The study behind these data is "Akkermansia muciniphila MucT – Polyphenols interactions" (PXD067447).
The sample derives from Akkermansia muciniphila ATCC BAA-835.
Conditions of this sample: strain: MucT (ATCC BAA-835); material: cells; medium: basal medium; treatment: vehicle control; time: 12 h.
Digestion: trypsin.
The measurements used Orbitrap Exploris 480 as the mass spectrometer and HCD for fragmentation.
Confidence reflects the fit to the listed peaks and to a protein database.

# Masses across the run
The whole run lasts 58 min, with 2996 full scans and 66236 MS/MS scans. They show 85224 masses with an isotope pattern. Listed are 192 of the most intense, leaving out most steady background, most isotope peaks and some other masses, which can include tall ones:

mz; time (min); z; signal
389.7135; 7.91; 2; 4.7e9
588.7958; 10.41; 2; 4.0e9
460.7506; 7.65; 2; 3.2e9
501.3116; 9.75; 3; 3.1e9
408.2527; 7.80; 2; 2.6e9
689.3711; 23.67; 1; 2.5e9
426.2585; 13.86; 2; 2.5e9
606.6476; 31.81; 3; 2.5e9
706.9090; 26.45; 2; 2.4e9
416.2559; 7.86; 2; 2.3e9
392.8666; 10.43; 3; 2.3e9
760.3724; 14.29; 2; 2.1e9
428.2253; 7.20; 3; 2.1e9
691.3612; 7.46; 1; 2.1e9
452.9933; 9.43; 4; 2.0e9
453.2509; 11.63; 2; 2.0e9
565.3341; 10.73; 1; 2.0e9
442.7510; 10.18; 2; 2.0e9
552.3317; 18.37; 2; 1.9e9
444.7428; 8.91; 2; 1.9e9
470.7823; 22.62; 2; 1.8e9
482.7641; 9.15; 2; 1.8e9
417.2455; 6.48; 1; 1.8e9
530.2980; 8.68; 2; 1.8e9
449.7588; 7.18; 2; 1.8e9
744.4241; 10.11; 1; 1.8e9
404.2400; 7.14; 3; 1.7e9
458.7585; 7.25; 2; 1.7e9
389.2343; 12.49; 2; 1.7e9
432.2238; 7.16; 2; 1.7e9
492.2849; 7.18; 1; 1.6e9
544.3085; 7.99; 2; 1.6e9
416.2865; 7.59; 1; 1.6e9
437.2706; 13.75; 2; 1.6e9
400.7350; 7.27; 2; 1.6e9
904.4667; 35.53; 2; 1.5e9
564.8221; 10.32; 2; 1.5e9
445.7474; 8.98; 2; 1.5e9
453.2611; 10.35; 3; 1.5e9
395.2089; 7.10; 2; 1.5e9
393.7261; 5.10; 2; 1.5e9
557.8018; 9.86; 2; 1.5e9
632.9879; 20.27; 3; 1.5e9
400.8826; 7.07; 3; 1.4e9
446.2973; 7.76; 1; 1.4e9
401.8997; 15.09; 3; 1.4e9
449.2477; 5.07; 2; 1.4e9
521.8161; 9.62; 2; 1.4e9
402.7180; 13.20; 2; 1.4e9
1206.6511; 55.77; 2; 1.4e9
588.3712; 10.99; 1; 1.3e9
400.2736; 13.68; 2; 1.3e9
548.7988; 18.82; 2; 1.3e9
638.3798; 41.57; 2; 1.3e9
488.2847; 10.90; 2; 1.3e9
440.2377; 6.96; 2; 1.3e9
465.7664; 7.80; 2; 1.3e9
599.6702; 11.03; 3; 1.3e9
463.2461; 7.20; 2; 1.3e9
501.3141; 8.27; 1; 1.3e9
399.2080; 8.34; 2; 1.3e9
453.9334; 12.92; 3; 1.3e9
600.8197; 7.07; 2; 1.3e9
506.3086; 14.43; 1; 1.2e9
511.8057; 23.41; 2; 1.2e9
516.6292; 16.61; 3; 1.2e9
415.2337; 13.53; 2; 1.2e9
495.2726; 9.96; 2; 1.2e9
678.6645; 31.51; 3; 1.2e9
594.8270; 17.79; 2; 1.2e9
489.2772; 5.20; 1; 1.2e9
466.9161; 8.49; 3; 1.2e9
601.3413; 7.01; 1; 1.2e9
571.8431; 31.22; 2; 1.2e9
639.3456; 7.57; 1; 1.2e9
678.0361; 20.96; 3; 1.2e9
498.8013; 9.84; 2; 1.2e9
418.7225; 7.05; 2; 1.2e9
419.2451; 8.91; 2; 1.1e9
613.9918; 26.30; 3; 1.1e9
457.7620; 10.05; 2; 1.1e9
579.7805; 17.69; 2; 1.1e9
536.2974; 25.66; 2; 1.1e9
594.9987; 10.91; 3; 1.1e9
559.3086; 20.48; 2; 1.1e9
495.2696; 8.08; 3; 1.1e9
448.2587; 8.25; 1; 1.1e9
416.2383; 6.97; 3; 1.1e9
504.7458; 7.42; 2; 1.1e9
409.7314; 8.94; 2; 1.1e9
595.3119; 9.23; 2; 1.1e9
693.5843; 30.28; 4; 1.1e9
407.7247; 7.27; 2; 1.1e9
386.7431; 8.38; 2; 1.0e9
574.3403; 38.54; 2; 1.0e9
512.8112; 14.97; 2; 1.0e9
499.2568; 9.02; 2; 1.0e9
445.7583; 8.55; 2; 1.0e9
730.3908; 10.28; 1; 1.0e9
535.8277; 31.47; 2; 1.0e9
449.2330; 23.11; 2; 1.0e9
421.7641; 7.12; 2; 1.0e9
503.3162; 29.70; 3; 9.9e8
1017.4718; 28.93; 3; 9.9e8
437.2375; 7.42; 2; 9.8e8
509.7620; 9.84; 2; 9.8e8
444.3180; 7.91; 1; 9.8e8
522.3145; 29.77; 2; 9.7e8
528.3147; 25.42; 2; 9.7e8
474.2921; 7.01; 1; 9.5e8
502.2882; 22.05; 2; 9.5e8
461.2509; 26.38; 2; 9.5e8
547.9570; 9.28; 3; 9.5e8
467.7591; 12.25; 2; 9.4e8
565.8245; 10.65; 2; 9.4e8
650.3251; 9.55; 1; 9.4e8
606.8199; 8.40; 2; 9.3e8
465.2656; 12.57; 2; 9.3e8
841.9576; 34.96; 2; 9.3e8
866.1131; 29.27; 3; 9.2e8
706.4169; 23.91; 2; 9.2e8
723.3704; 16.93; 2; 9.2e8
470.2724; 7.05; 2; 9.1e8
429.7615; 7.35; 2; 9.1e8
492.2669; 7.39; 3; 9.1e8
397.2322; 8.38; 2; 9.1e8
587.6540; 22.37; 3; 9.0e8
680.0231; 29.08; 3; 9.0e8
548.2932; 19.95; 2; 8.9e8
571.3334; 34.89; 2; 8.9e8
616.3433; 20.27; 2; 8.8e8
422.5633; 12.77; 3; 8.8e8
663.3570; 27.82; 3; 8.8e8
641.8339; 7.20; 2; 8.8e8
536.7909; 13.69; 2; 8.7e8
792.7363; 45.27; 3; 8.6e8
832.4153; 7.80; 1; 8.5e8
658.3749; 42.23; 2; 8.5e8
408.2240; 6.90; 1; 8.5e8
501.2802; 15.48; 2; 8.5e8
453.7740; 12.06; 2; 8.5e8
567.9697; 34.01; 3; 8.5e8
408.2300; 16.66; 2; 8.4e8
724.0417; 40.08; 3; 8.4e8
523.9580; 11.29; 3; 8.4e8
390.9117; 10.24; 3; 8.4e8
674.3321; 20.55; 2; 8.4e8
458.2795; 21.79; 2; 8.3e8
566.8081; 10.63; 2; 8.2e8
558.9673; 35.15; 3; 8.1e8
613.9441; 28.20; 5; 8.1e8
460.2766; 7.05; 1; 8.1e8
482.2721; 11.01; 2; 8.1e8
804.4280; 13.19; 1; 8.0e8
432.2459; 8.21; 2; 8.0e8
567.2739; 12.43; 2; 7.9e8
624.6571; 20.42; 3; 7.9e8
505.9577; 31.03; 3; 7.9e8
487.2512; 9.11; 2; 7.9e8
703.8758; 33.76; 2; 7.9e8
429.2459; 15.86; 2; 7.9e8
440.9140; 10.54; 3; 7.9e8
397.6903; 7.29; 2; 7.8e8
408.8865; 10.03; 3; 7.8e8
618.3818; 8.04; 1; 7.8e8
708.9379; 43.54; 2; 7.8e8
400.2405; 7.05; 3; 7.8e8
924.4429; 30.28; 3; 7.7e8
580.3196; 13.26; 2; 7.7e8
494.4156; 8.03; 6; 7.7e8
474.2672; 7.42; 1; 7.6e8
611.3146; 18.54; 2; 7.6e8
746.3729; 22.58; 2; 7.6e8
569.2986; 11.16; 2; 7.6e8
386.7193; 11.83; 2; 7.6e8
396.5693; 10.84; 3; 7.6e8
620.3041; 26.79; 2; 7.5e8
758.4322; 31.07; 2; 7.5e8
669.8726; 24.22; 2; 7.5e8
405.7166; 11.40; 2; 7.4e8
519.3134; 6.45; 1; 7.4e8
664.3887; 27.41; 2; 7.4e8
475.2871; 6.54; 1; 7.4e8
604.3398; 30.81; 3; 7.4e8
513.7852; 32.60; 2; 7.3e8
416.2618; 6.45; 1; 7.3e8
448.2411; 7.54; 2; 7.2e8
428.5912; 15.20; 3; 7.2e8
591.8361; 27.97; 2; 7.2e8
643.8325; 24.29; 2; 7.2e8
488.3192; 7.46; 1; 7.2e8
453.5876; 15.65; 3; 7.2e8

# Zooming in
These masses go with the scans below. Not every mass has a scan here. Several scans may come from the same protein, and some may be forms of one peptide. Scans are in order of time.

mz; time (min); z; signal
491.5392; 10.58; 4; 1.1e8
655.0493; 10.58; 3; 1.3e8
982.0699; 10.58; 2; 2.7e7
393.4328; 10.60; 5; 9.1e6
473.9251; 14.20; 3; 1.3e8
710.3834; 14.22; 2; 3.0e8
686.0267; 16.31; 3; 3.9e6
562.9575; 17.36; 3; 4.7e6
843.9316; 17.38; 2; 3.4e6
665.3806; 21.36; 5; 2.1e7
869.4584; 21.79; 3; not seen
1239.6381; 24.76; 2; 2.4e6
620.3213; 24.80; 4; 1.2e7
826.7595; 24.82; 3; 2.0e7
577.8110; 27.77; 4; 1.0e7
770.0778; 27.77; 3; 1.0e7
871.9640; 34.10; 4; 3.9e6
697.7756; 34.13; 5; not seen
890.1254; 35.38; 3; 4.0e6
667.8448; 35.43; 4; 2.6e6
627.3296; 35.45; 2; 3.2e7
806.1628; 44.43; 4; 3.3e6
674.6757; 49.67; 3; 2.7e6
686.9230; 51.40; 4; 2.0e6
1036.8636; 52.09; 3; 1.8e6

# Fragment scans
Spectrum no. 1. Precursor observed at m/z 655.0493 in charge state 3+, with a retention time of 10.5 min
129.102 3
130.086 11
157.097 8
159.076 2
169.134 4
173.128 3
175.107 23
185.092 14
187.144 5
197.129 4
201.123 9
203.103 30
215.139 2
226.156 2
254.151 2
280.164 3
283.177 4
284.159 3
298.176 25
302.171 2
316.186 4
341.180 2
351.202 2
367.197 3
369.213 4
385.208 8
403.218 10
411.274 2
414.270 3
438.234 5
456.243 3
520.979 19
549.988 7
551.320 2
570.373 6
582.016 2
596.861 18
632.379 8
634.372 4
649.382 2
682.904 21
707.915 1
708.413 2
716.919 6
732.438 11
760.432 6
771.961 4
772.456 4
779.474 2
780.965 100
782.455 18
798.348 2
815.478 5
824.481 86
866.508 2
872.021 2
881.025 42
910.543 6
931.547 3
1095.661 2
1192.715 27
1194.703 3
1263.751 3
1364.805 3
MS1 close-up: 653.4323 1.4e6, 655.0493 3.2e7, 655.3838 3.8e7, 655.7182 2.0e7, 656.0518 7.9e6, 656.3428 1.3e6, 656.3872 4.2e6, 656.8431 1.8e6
Peptide: TTISPVTAPGKKPDRPAVK
Confidence in the match: 0.99
From: Polysaccharide deacetylase (Amuc_1500, B2UL49)
Annotated peaks: y(1)-H2O at 129.10 | y(1)-NH3 at 130.09 | int(PV-CO) at 169.13 | int(IS-CO) at 173.13 | a(2) at 175.11 | b(2)-H2O at 185.09 | int(TI-CO) at 187.14 | int(PV) at 197.13 | int(IS) at 201.12 | b(2) at 203.10 | int(TI) at 215.14 | int(KP) at 226.16 | int(PGK) at 283.18 | int(SPV) at 284.16 | b(3)-H2O at 298.18 | int(TIS) at 302.17 | b(3) at 316.19 | int(KPD) at 341.18 | int(PVTA) at 369.21 | b(4)-H2O at 385.21 | b(4) at 403.22 | int(PGKK) at 411.27 | y(4) at 414.27 | y(16) 3+ at 549.99 | y(5) at 570.37 | y(11) 2+ at 596.86 | y(12) 2+ at 632.38 | y(13) 2+ at 682.90 | y(14) 2+ at 732.44 | y(15)-H2O 2+ at 771.96 | y(15)-NH3 2+ at 772.46 | y(15) 2+ at 780.97 | y(7) at 782.46 | y(16)-H2O 2+ at 815.48 | y(16) 2+ at 824.48 | y(17)-H2O 2+ at 872.02 | y(17) 2+ at 881.03 | y(8) at 910.54 | y(18) 2+ at 931.55 | y(10) at 1095.66 | y(11) at 1192.72 | y(12) at 1263.75 | y(13) at 1364.81

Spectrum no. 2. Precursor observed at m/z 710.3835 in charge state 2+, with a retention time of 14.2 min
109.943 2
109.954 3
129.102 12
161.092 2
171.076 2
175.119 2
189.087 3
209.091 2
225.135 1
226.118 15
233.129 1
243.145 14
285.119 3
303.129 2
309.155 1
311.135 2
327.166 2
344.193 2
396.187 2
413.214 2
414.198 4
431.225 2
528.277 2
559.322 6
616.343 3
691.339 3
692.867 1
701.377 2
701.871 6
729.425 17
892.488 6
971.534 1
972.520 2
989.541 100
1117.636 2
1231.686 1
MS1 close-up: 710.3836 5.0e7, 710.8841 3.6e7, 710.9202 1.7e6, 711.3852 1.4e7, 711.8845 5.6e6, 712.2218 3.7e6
Peptide: STNKPYPSGTVLR
Confidence in the match: 0.99
From: Uncharacterized protein (Amuc_0338, B2UMX1)
Annotated peaks: a(2) at 161.09 | b(2)-H2O at 171.08 | y(1) at 175.12 | b(2) at 189.09 | int(NK) at 243.15 | b(3)-H2O at 285.12 | b(3) at 303.13 | int(TNK) at 344.19 | b(4)-H2O at 413.21 | b(4)-NH3 at 414.20 | b(4) at 431.23 | b(5) at 528.28 | y(10) 2+ at 559.32 | y(11) 2+ at 616.34 | b(6) at 691.34 | prec-H2O 2+ at 701.38 | prec-NH3 2+ at 701.87 | y(7) at 729.43 | y(8) at 892.49 | y(9)-H2O at 971.53 | y(9)-NH3 at 972.52 | y(9) at 989.54 | y(10) at 1117.64 | y(11) at 1231.69

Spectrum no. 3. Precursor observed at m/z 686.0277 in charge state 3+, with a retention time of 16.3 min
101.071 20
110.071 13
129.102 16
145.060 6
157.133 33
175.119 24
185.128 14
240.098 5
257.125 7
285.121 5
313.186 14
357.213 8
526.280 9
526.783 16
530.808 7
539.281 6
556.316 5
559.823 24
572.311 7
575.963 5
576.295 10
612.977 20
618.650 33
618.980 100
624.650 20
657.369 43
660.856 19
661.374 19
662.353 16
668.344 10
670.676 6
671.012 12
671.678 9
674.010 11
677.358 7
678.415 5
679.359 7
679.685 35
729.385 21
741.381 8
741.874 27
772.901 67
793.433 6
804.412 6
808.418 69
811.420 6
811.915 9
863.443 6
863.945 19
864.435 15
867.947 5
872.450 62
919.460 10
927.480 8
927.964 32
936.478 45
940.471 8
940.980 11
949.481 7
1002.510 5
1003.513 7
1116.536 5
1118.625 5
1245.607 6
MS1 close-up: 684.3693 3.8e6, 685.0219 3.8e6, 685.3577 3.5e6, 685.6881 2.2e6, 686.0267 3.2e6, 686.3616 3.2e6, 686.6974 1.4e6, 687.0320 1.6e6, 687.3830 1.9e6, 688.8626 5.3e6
Peptide: AIQQASHSDIAIYNRGGVR
Confidence in the match: 0.99
From: Metallophosphoesterase (Amuc_0922, B2UQL9)
Annotated peaks: immonium Q at 101.07 | immonium H at 110.07 | a(2) at 157.13 | y(1) at 175.12 | b(2) at 185.13 | int(QQ) at 257.13 | b(3) at 313.19 | y(10) 2+ at 559.82 | y(17) 3+ at 624.65 | y(12) 2+ at 660.86 | y(18) 3+ at 662.35 | y(13) 2+ at 729.39 | y(14) 2+ at 772.90 | y(7)-NH3 at 804.41 | y(15) 2+ at 808.42 | b(16) 2+ at 863.44 | y(16)-NH3 2+ at 863.95 | y(16) 2+ at 872.45 | y(17)-H2O 2+ at 927.48 | y(17)-NH3 2+ at 927.96 | y(17) 2+ at 936.48

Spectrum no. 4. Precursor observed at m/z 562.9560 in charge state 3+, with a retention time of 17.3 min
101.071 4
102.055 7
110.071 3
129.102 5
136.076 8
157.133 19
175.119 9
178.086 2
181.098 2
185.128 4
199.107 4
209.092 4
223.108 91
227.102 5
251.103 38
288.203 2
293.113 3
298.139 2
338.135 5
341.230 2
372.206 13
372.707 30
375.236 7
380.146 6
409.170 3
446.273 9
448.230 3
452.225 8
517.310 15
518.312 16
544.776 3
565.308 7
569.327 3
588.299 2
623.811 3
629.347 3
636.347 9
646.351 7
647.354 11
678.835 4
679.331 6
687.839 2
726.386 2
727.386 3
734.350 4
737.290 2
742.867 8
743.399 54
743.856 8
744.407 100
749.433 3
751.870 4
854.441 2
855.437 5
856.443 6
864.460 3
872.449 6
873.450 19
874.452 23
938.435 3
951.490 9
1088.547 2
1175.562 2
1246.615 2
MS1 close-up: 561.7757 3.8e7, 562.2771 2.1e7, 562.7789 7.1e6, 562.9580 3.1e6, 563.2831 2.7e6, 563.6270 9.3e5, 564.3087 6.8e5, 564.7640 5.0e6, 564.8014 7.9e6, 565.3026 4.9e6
Compared with scan 3, this peptide measures about 369.22 Da lighter. Shared peaks include that scan's b(2) and y(1). Shifted by that mass, divided by the ion's charge: scan 3's y(13) 2+ to 544.78 (y(9) 2+ here), y(14) 2+ to 588.30 (y(10) 2+ here), y(15) 2+ to 623.81 (y(11) 2+ here), y(16) 2+ to 687.84 (y(12) 2+ here), y(17) 2+ to 751.87 (y(13) 2+ here).
Peptide: AIQQASHSDIAIYNR
Confidence in the match: 0.99
From: Metallophosphoesterase (Amuc_0922, B2UQL9)
Annotated peaks: immonium Q at 101.07 | immonium H at 110.07 | immonium Y at 136.08 | a(2) at 157.13 | y(1) at 175.12 | b(2) at 185.13 | y(3) at 452.23 | y(9) 2+ at 544.78 | y(4) at 565.31 | y(10) 2+ at 588.30 | y(11) 2+ at 623.81 | y(5) at 636.35 | y(12)-H2O 2+ at 678.84 | y(12)-NH3 2+ at 679.33 | y(12) 2+ at 687.84 | y(13)-H2O 2+ at 742.87 | y(6) at 749.43 | y(13) 2+ at 751.87 | y(7) at 864.46 | b(9) at 938.44 | y(8) at 951.49 | y(9) at 1088.55 | y(11) at 1246.62
Likely co-fragmented peptide: SYEPEAASLR [z=2] - b(2) at 251.10 | y(2) at 288.20 | y(3) at 375.24 | b(3) at 380.15 | y(4) at 446.27 | y(5) at 517.31 | y(6) at 646.35 | y(7) at 743.40 | y(8) at 872.45

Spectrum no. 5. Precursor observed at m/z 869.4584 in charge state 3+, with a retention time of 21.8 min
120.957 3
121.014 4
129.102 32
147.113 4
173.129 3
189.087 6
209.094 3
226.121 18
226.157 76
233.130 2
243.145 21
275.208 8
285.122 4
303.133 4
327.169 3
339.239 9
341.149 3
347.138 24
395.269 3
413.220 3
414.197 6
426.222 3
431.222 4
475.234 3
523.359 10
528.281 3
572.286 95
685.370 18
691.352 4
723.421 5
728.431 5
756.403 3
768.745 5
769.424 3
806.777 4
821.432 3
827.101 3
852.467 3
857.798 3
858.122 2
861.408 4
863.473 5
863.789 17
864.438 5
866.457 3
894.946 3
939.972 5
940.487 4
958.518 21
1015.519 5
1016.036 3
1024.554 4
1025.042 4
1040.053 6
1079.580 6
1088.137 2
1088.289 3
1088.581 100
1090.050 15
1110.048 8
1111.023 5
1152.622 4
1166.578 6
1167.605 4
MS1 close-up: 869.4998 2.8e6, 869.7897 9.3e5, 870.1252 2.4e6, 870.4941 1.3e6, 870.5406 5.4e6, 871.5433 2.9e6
Compared with scan 2, the neutral mass is about 1186.60 Da heavier. The peaks in common include scan 2's b(2), b(3), b(4), b(5) and b(6). Shifted by that mass, divided by the ion's charge: that scan's y(10) 2+ to 1152.62 (y(20) 2+ here).
Peptide: STNKPYPSGTVLRDTNFPNEIKK
Confidence in the match: 0.90
From: Uncharacterized protein (Amuc_0338, B2UMX1)
Annotated peaks: y(1)-H2O at 129.10 | y(1) at 147.11 | b(2) at 189.09 | y(2) at 275.21 | b(3)-H2O at 285.12 | b(3) at 303.13 | int(PNE) at 341.15 | b(4)-H2O at 413.22 | b(4)-NH3 at 414.20 | b(4) at 431.22 | b(5) at 528.28 | b(6) at 691.35 | y(6) at 728.43 | prec-NH3 3+ at 863.79 | y(15) 2+ at 866.46 | b(17) 2+ at 939.97 | y(17) 2+ at 958.52 | y(18) 2+ at 1040.05 | y(19)-H2O 2+ at 1079.58 | y(19) 2+ at 1088.58 | b(20) 2+ at 1110.05 | y(20) 2+ at 1152.62 | b(21) 2+ at 1166.58

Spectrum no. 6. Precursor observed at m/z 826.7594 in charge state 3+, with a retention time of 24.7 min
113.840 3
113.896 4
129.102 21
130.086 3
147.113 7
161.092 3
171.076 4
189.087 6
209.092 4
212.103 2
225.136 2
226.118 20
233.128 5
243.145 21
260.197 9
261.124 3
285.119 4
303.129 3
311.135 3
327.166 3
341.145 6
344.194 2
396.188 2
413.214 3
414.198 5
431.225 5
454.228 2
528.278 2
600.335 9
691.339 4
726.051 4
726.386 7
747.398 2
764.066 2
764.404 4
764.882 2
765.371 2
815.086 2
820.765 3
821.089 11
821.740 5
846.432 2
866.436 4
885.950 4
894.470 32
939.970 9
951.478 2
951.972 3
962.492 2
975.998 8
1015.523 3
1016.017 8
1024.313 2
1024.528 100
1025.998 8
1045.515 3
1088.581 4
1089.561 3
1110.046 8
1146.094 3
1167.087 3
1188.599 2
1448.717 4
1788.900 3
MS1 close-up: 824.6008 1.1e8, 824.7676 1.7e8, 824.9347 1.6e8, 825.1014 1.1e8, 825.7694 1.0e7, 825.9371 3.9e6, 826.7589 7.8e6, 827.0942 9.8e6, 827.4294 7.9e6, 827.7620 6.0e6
Relative to scan 5, this peptide measures about 128.10 Da lighter. The peaks in common include scan 5's b(2), b(3), b(4), b(5), b(6), b(17) 2+, b(20) 2+ and y(1). Shifted by that mass, divided by the ion's charge: scan 5's y(6) to 600.34 (y(5) here), y(17) 2+ to 894.47 (y(16) 2+ here), y(18) 2+ to 976.00 (y(17) 2+ here), y(19) 2+ to 1024.53 (y(18) 2+ here), y(20) 2+ to 1088.58 (y(19) 2+ here).
Peptide: STNKPYPSGTVLRDTNFPNEIK
Confidence in the match: 0.99
From: Uncharacterized protein (Amuc_0338, B2UMX1)
Annotated peaks: y(1)-H2O at 129.10 | y(1)-NH3 at 130.09 | y(1) at 147.11 | a(2) at 161.09 | b(2)-H2O at 171.08 | b(2) at 189.09 | int(PN) at 212.10 | int(PY-CO) at 233.13 | int(NK) at 243.15 | y(2) at 260.20 | int(PY) at 261.12 | b(3)-H2O at 285.12 | b(3) at 303.13 | int(PNE) at 341.15 | int(TNK) at 344.19 | b(4)-H2O at 413.21 | b(4)-NH3 at 414.20 | b(4) at 431.23 | int(PNEI) at 454.23 | b(5) at 528.28 | y(5) at 600.34 | b(6) at 691.34 | y(19) 3+ at 726.05 | y(19) 3+ isotope at 726.39 | y(6) at 747.40 | y(20) 3+ at 764.07 | y(20) 3+ isotope at 764.40 | prec-NH3 3+ at 821.09 | b(16) 2+ at 866.44 | y(16)-NH3 2+ at 885.95 | y(16) 2+ at 894.47 | b(17) 2+ at 939.97 | y(8) at 962.49 | y(17) 2+ at 976.00 | y(18)-H2O 2+ at 1015.52 | y(18)-NH3 2+ at 1016.02 | y(18) 2+ at 1024.53 | b(19) 2+ at 1045.52 | y(19) 2+ at 1088.58 | b(20) 2+ at 1110.05

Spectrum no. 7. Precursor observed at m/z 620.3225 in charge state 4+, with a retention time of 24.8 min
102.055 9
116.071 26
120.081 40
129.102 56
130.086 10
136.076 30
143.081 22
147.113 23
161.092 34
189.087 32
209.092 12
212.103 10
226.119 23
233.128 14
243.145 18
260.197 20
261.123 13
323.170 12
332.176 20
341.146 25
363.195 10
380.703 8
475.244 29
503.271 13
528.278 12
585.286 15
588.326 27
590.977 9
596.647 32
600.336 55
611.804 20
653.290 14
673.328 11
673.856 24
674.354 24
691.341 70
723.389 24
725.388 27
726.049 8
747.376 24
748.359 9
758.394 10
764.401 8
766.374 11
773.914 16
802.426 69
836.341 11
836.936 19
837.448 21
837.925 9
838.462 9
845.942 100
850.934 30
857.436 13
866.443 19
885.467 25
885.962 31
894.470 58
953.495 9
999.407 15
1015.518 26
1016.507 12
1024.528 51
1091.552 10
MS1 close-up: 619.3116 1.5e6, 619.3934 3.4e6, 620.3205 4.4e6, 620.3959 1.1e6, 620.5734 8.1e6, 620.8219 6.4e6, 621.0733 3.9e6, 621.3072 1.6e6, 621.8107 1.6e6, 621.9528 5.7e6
The same neutral mass as scan 6, at another charge and at about the same time. Recurring here: that scan's b(6), b(16) 2+, y(1), y(2), y(5), y(16) 2+, y(18) 2+ and y(19) 3+.
Peptide: STNKPYPSGTVLRDTNFPNEIK
Confidence in the match: 0.99
From: Uncharacterized protein (Amuc_0338, B2UMX1)
Annotated peaks: immonium E at 102.06 | immonium F at 120.08 | y(1)-H2O at 129.10 | y(1)-NH3 at 130.09 | immonium Y at 136.08 | y(1) at 147.11 | a(2) at 161.09 | b(2) at 189.09 | int(PN) at 212.10 | int(PY-CO) at 233.13 | int(NK) at 243.15 | y(2) at 260.20 | int(PY) at 261.12 | int(PNE) at 341.15 | b(5) at 528.28 | y(16) 3+ at 596.65 | y(5) at 600.34 | b(6)-H2O at 673.33 | y(11) 2+ at 673.86 | y(11) 2+ isotope at 674.35 | b(6) at 691.34 | y(12) 2+ at 723.39 | y(19) 3+ at 726.05 | y(13) 2+ at 773.91 | y(14) 2+ at 802.43 | y(15)-H2O 2+ at 836.94 | y(15) 2+ at 845.94 | b(16)-H2O 2+ at 857.44 | b(16) 2+ at 866.44 | y(16)-H2O 2+ at 885.47 | y(16)-NH3 2+ at 885.96 | y(16) 2+ at 894.47 | y(18)-H2O 2+ at 1015.52 | y(18) 2+ at 1024.53

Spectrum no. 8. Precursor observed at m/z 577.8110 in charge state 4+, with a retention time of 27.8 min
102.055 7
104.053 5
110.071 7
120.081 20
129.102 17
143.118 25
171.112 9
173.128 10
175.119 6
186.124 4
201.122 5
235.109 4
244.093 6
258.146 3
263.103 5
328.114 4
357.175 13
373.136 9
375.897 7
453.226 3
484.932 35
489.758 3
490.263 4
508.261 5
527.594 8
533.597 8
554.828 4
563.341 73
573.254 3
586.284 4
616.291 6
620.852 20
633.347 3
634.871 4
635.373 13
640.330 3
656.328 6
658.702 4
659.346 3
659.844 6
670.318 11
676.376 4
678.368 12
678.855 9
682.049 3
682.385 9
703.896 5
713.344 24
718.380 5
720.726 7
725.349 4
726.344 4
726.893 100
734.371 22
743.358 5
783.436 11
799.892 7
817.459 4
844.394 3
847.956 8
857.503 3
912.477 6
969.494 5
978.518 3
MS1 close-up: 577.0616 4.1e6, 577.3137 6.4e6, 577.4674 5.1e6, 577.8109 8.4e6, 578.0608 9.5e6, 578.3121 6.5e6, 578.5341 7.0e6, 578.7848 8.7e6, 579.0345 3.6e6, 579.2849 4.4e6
Peptide: AVSLNEEIPDDPEVKEIVRR
Confidence in the match: 0.99
From: Metallophosphoesterase (Amuc_0922, B2UQL9)
Annotated peaks: immonium E at 102.06 | a(2) at 143.12 | b(2) at 171.11 | int(SL-CO) at 173.13 | y(1) at 175.12 | int(SL) at 201.12 | int(NE) at 244.09 | b(3) at 258.15 | int(PDD) at 328.11 | int(LNE) at 357.18 | int(NEE) at 373.14 | y(9) 3+ at 375.90 | y(12) 3+ at 484.93 | y(9)-NH3 2+ at 554.83 | y(9) 2+ at 563.34 | y(10) 2+ at 620.85 | y(11) 2+ at 678.37 | y(12)-NH3 2+ at 718.38 | b(7)-H2O at 725.35 | y(12) 2+ at 726.89 | b(7) at 743.36 | y(13) 2+ at 783.44 | y(14) 2+ at 847.96 | y(15) 2+ at 912.48 | y(16) 2+ at 969.49

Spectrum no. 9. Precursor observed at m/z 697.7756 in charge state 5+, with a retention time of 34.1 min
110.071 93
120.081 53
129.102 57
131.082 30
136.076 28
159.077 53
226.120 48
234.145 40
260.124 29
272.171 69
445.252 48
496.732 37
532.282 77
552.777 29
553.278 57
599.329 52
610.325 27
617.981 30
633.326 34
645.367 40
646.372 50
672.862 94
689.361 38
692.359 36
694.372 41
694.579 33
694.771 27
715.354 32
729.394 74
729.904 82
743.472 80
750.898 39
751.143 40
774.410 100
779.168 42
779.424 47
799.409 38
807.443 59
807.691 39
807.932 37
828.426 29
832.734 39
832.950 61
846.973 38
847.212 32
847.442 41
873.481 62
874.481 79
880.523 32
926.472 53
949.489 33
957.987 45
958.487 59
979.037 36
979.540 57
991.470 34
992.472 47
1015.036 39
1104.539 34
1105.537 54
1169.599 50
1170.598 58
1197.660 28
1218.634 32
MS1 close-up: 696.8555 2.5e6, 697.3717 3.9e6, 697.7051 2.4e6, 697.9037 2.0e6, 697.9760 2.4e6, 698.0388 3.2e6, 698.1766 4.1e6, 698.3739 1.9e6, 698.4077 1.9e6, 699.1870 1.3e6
Peptide: TGTLLSHTGHSLSHVGVTEIIFSTEHPVSILSK
Confidence in the match: 0.90
From: Metallophosphoesterase (Amuc_0922, B2UQL9)
Annotated peaks: immonium H at 110.07 | immonium F at 120.08 | y(1)-H2O at 129.10 | a(2) at 131.08 | b(2) at 159.08 | y(2) at 234.15 | b(3) at 260.12 | y(11) 2+ at 599.33 | y(12) 2+ at 672.86 | prec-NH3 5+ at 694.37 | prec-NH3 5+ isotope at 694.58 | b(14) 2+ at 715.35 | y(13) 2+ at 729.39 | y(7) at 743.47 | y(8) at 880.52 | b(19) 2+ at 957.99 | b(19) 2+ isotope at 958.49 | y(18) 2+ at 979.04 | y(18) 2+ isotope at 979.54 | y(11) at 1197.66

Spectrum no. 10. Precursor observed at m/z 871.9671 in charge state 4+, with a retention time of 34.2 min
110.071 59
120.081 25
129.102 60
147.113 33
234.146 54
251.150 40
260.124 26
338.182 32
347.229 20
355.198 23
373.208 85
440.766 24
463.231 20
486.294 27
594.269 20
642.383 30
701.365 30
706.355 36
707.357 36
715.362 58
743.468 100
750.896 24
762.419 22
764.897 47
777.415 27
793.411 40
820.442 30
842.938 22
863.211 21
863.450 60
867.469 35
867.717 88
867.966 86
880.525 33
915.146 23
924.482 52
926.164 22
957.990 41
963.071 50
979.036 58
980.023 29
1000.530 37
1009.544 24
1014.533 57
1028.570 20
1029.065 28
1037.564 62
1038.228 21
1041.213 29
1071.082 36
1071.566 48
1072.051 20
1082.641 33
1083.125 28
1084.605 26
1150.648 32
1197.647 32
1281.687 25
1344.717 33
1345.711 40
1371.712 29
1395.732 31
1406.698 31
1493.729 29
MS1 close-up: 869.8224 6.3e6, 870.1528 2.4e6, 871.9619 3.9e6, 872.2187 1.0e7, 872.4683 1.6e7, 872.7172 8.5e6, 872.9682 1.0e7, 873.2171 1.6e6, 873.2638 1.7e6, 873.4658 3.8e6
Same neutral mass as scan 9, in a different charge state and at about the same time. Recurring here: that scan's b(3), b(14) 2+, b(19) 2+, y(2), y(7), y(8), y(11) and y(18) 2+.
Peptide: TGTLLSHTGHSLSHVGVTEIIFSTEHPVSILSK
Confidence in the match: 0.99
From: Metallophosphoesterase (Amuc_0922, B2UQL9)
Annotated peaks: immonium H at 110.07 | immonium F at 120.08 | y(1)-H2O at 129.10 | y(1) at 147.11 | y(2) at 234.15 | b(3) at 260.12 | int(LSH) at 338.18 | y(3) at 347.23 | b(4)-H2O at 355.20 | b(4) at 373.21 | y(8) 2+ at 440.77 | int(EHPV) at 463.23 | b(5) at 486.29 | b(14)-H2O 2+ at 706.36 | b(14) 2+ at 715.36 | y(7) at 743.47 | b(15) 2+ at 764.90 | b(16) 2+ at 793.41 | b(17) 2+ at 842.94 | prec-H2O 4+ at 867.47 | prec-NH3 4+ at 867.72 | prec-NH3 4+ isotope at 867.97 | y(8) at 880.53 | b(19) 2+ at 957.99 | y(18) 2+ at 979.04 | y(28) 3+ at 1000.53 | b(20) 2+ at 1014.53 | y(19) 2+ at 1028.57 | y(19) 2+ isotope at 1029.07 | y(29) 3+ at 1038.23 | b(21) 2+ at 1071.08 | y(11) at 1197.65 | y(12) at 1344.72 | y(12) isotope at 1345.71 | b(26) 2+ at 1371.71

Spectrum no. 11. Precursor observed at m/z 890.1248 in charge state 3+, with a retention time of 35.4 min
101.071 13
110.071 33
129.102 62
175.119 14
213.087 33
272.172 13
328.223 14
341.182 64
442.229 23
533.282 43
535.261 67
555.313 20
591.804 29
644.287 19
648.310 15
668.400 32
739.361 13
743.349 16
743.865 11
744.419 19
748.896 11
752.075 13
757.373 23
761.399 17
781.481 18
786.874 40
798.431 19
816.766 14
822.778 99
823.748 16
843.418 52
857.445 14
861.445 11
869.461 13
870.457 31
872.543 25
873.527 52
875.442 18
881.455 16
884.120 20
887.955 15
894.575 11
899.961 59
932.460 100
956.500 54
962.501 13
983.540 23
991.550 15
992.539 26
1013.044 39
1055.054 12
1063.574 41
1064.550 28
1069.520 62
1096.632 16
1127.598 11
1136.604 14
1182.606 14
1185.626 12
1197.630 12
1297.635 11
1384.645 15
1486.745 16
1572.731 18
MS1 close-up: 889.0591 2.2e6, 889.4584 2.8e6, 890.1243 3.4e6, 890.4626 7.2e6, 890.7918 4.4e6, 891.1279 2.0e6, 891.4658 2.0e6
Peptide: SDPDKTLIIISTSDIHGNLDNFPR
Confidence in the match: 0.99
From: Metallophosphoesterase (Amuc_0922, B2UQL9)
Annotated peaks: immonium H at 110.07 | y(1) at 175.12 | int(DP) at 213.09 | y(2) at 272.17 | int(TLI) at 328.22 | int(PDK) at 341.18 | int(PDKT) at 442.23 | y(4) at 533.28 | y(9) 2+ at 535.26 | int(PDKTL) at 555.31 | y(10) 2+ at 591.80 | b(6) at 644.29 | y(5) at 648.31 | int(PDKTLI) at 668.40 | b(7)-H2O at 739.36 | y(13) 2+ at 743.35 | b(7) at 757.37 | y(6) at 761.40 | y(14) 2+ at 786.87 | y(15) 2+ at 843.42 | b(8) at 870.46 | y(7) at 875.44 | prec-H2O 3+ at 884.12 | y(16) 2+ at 899.96 | y(8) at 932.46 | y(17) 2+ at 956.50 | b(9) at 983.54 | y(18) 2+ at 1013.04 | y(19)-NH3 2+ at 1055.05 | y(19) 2+ at 1063.57 | y(9) at 1069.52 | b(10) at 1096.63 | y(20) 2+ at 1127.60 | y(10) at 1182.61 | y(11) at 1297.64 | y(12) at 1384.65 | b(14) at 1486.75 | y(14) at 1572.73

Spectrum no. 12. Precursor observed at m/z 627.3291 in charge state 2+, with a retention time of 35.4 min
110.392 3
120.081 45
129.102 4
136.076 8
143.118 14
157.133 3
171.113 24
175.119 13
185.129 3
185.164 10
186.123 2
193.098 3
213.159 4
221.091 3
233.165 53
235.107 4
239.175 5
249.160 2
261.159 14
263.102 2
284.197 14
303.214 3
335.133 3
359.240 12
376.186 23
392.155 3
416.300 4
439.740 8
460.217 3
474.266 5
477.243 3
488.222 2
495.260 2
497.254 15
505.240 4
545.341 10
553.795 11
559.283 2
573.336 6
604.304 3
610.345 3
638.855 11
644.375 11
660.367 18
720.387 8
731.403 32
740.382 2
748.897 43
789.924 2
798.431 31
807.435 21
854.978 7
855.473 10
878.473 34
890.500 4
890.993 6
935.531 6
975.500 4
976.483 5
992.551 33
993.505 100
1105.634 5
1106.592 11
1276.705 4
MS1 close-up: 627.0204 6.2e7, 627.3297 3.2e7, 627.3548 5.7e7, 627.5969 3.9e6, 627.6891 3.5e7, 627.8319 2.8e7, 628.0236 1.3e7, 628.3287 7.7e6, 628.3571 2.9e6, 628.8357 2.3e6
Peptide: unknown

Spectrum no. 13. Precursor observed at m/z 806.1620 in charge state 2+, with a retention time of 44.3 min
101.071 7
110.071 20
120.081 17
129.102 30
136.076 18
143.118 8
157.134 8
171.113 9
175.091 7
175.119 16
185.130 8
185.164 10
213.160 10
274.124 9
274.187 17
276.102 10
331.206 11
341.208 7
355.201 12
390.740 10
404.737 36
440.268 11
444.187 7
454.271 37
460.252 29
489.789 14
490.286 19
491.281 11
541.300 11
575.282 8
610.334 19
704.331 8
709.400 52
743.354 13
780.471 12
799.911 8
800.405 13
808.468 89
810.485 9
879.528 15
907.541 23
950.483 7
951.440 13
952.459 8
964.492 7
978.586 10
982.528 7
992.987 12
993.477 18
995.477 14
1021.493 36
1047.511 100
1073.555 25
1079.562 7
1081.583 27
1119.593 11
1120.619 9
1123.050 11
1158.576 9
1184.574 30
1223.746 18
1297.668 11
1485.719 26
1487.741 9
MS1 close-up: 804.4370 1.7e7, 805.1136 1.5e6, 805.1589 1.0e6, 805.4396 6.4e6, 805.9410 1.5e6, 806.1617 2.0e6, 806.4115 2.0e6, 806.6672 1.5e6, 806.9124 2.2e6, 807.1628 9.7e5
Peptide: unidentified

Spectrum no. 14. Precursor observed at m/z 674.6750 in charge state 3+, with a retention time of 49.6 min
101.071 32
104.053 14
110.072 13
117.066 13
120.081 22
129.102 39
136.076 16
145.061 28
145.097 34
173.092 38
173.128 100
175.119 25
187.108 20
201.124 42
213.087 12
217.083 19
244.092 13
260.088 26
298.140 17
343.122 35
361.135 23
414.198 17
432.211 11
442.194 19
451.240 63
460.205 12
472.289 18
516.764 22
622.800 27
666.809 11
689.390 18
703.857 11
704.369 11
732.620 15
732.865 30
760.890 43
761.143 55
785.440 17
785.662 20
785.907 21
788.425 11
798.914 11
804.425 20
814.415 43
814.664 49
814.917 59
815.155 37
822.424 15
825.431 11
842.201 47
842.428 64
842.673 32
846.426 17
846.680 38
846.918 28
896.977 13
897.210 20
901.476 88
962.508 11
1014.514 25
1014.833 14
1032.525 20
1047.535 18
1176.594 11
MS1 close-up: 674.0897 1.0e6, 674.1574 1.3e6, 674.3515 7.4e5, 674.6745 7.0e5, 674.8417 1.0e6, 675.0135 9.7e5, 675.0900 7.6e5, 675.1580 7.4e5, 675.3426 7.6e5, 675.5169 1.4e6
Peptide: none found

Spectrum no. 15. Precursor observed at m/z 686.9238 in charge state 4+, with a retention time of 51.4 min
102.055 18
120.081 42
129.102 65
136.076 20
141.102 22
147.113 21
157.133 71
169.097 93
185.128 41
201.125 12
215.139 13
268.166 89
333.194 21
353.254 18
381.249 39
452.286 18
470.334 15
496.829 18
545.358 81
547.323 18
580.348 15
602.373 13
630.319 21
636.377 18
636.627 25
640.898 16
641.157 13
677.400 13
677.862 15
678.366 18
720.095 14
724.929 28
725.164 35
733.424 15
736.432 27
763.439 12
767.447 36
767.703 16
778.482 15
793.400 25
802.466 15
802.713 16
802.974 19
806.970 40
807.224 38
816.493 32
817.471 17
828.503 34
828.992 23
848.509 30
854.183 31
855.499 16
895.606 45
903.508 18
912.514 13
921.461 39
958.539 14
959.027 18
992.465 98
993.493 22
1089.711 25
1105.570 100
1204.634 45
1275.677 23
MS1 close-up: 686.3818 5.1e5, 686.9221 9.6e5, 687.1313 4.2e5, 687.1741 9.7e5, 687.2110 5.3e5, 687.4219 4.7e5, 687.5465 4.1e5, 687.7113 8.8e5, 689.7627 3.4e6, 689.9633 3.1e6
Peptide: ALIDYLKQIKELLNPPPSKLPIIK
Confidence in the match: 0.90
From: Metallophosphoesterase (Amuc_0922, B2UQL9)
Annotated peaks: immonium E at 102.06 | y(1)-H2O at 129.10 | immonium Y at 136.08 | y(1) at 147.11 | a(2) at 157.13 | b(2) at 185.13 | y(4) at 470.33 | y(9) 2+ at 496.83 | y(10) 2+ at 545.36 | y(11) 2+ at 602.37 | y(21) 3+ at 816.49 | b(7) at 817.47 | b(14) 2+ at 828.50 | y(22) 3+ at 854.18 | y(8) at 895.61 | y(10) at 1089.71

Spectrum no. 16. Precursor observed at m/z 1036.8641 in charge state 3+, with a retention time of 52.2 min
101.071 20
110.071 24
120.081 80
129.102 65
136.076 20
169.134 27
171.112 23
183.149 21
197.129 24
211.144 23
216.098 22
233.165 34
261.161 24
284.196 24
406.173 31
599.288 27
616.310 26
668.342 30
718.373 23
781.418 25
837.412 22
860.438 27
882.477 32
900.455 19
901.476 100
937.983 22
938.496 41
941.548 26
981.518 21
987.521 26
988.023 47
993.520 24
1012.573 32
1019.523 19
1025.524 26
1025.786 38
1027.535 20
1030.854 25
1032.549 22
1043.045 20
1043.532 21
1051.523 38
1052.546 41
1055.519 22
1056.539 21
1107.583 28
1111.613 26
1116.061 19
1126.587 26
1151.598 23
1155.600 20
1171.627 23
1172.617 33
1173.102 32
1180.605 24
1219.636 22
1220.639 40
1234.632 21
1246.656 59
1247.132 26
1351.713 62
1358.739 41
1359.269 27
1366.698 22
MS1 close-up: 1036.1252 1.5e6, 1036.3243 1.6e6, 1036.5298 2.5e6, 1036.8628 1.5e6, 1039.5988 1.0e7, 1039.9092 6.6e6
Peptide: FSGNPLFNQQVGVAGEEITHVTIGTLFCK isolated at M+2
Confidence in the match: 0.65
Close rivals: FSGNPLFN(deam)QQVGVAGEEITHVTIGTLFCK isolated at M+1 [0.10]; FSGNPLFNQQ(deam)VGVAGEEITHVTIGTLFCK isolated at M+1 [0.05]; FSGNPLFNQ(deam)QVGVAGEEITHVTIGTLFCK isolated at M+1 [0.05]
The extra dalton could be deamidation or an isotope peak.
From: Metallophosphoesterase (Amuc_0922, B2UQL9)
Annotated peaks (first sequence): immonium Q at 101.07 | immonium H at 110.07 | immonium F at 120.08 | y(1)-H2O at 129.10 | b(4) at 406.17 | b(6)-NH3 at 599.29 | b(6) at 616.31 | y(6) at 668.34 | y(7) at 781.42 | y(8) at 882.48 | y(17)-H2O 2+ at 900.46 | y(18) 2+ at 937.98 | y(19) 2+ at 987.52 | y(19) 2+ isotope at 988.02 | y(20)-NH3 2+ at 1043.05 | y(22) 2+ at 1172.62 | y(11) at 1219.64 | y(11) isotope at 1220.64

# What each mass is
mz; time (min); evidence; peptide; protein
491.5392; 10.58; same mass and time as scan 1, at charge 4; TTISPVTAPGKKPDRPAVK; Polysaccharide deacetylase (B2UL49)
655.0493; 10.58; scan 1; TTISPVTAPGKKPDRPAVK; Polysaccharide deacetylase (B2UL49)
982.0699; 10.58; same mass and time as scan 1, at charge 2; TTISPVTAPGKKPDRPAVK; Polysaccharide deacetylase (B2UL49)
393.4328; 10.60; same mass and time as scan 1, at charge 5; TTISPVTAPGKKPDRPAVK; Polysaccharide deacetylase (B2UL49)
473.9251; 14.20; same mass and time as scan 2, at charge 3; STNKPYPSGTVLR; Uncharacterized protein (B2UMX1)
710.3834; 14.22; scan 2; STNKPYPSGTVLR; Uncharacterized protein (B2UMX1)
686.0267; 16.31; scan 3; AIQQASHSDIAIYNRGGVR; Metallophosphoesterase (B2UQL9)
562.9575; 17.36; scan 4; AIQQASHSDIAIYNR; Metallophosphoesterase (B2UQL9)
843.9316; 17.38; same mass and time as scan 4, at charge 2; AIQQASHSDIAIYNR; Metallophosphoesterase (B2UQL9)
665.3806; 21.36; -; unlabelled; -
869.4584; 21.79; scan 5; STNKPYPSGTVLRDTNFPNEIKK; Uncharacterized protein (B2UMX1)
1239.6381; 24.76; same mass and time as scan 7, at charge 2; STNKPYPSGTVLRDTNFPNEIK; Uncharacterized protein (B2UMX1)
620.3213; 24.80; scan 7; STNKPYPSGTVLRDTNFPNEIK; Uncharacterized protein (B2UMX1)
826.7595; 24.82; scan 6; STNKPYPSGTVLRDTNFPNEIK; Uncharacterized protein (B2UMX1)
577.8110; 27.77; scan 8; AVSLNEEIPDDPEVKEIVRR; Metallophosphoesterase (B2UQL9)
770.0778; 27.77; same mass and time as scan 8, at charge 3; AVSLNEEIPDDPEVKEIVRR; Metallophosphoesterase (B2UQL9)
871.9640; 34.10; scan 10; TGTLLSHTGHSLSHVGVTEIIFSTEHPVSILSK; Metallophosphoesterase (B2UQL9)
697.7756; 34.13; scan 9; TGTLLSHTGHSLSHVGVTEIIFSTEHPVSILSK; Metallophosphoesterase (B2UQL9)
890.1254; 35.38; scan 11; SDPDKTLIIISTSDIHGNLDNFPR; Metallophosphoesterase (B2UQL9)
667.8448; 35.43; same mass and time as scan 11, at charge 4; SDPDKTLIIISTSDIHGNLDNFPR; Metallophosphoesterase (B2UQL9)
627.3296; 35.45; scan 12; unlabelled; -
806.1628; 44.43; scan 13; unlabelled; -
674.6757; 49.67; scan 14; unlabelled; -
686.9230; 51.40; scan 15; ALIDYLKQIKELLNPPPSKLPIIK; Metallophosphoesterase (B2UQL9)
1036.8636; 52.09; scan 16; FSGNPLFNQQVGVAGEEITHVTIGTLFCK isolated at M+2 (uncertain); Metallophosphoesterase (B2UQL9)

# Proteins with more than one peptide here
- Scans 2, 5, 6 and 7: 3 peptides of Uncharacterized protein (Amuc_0338, B2UMX1). These scans cover residues 172-194 of its 198 residues.
- Scans 3, 4, 8, 9, 10, 11, 15 and 16: 7 peptides of Metallophosphoesterase (Amuc_0922, B2UQL9). These scans cover residues 25-48, 240-272, 276-343 and 456-479 of its 485 residues.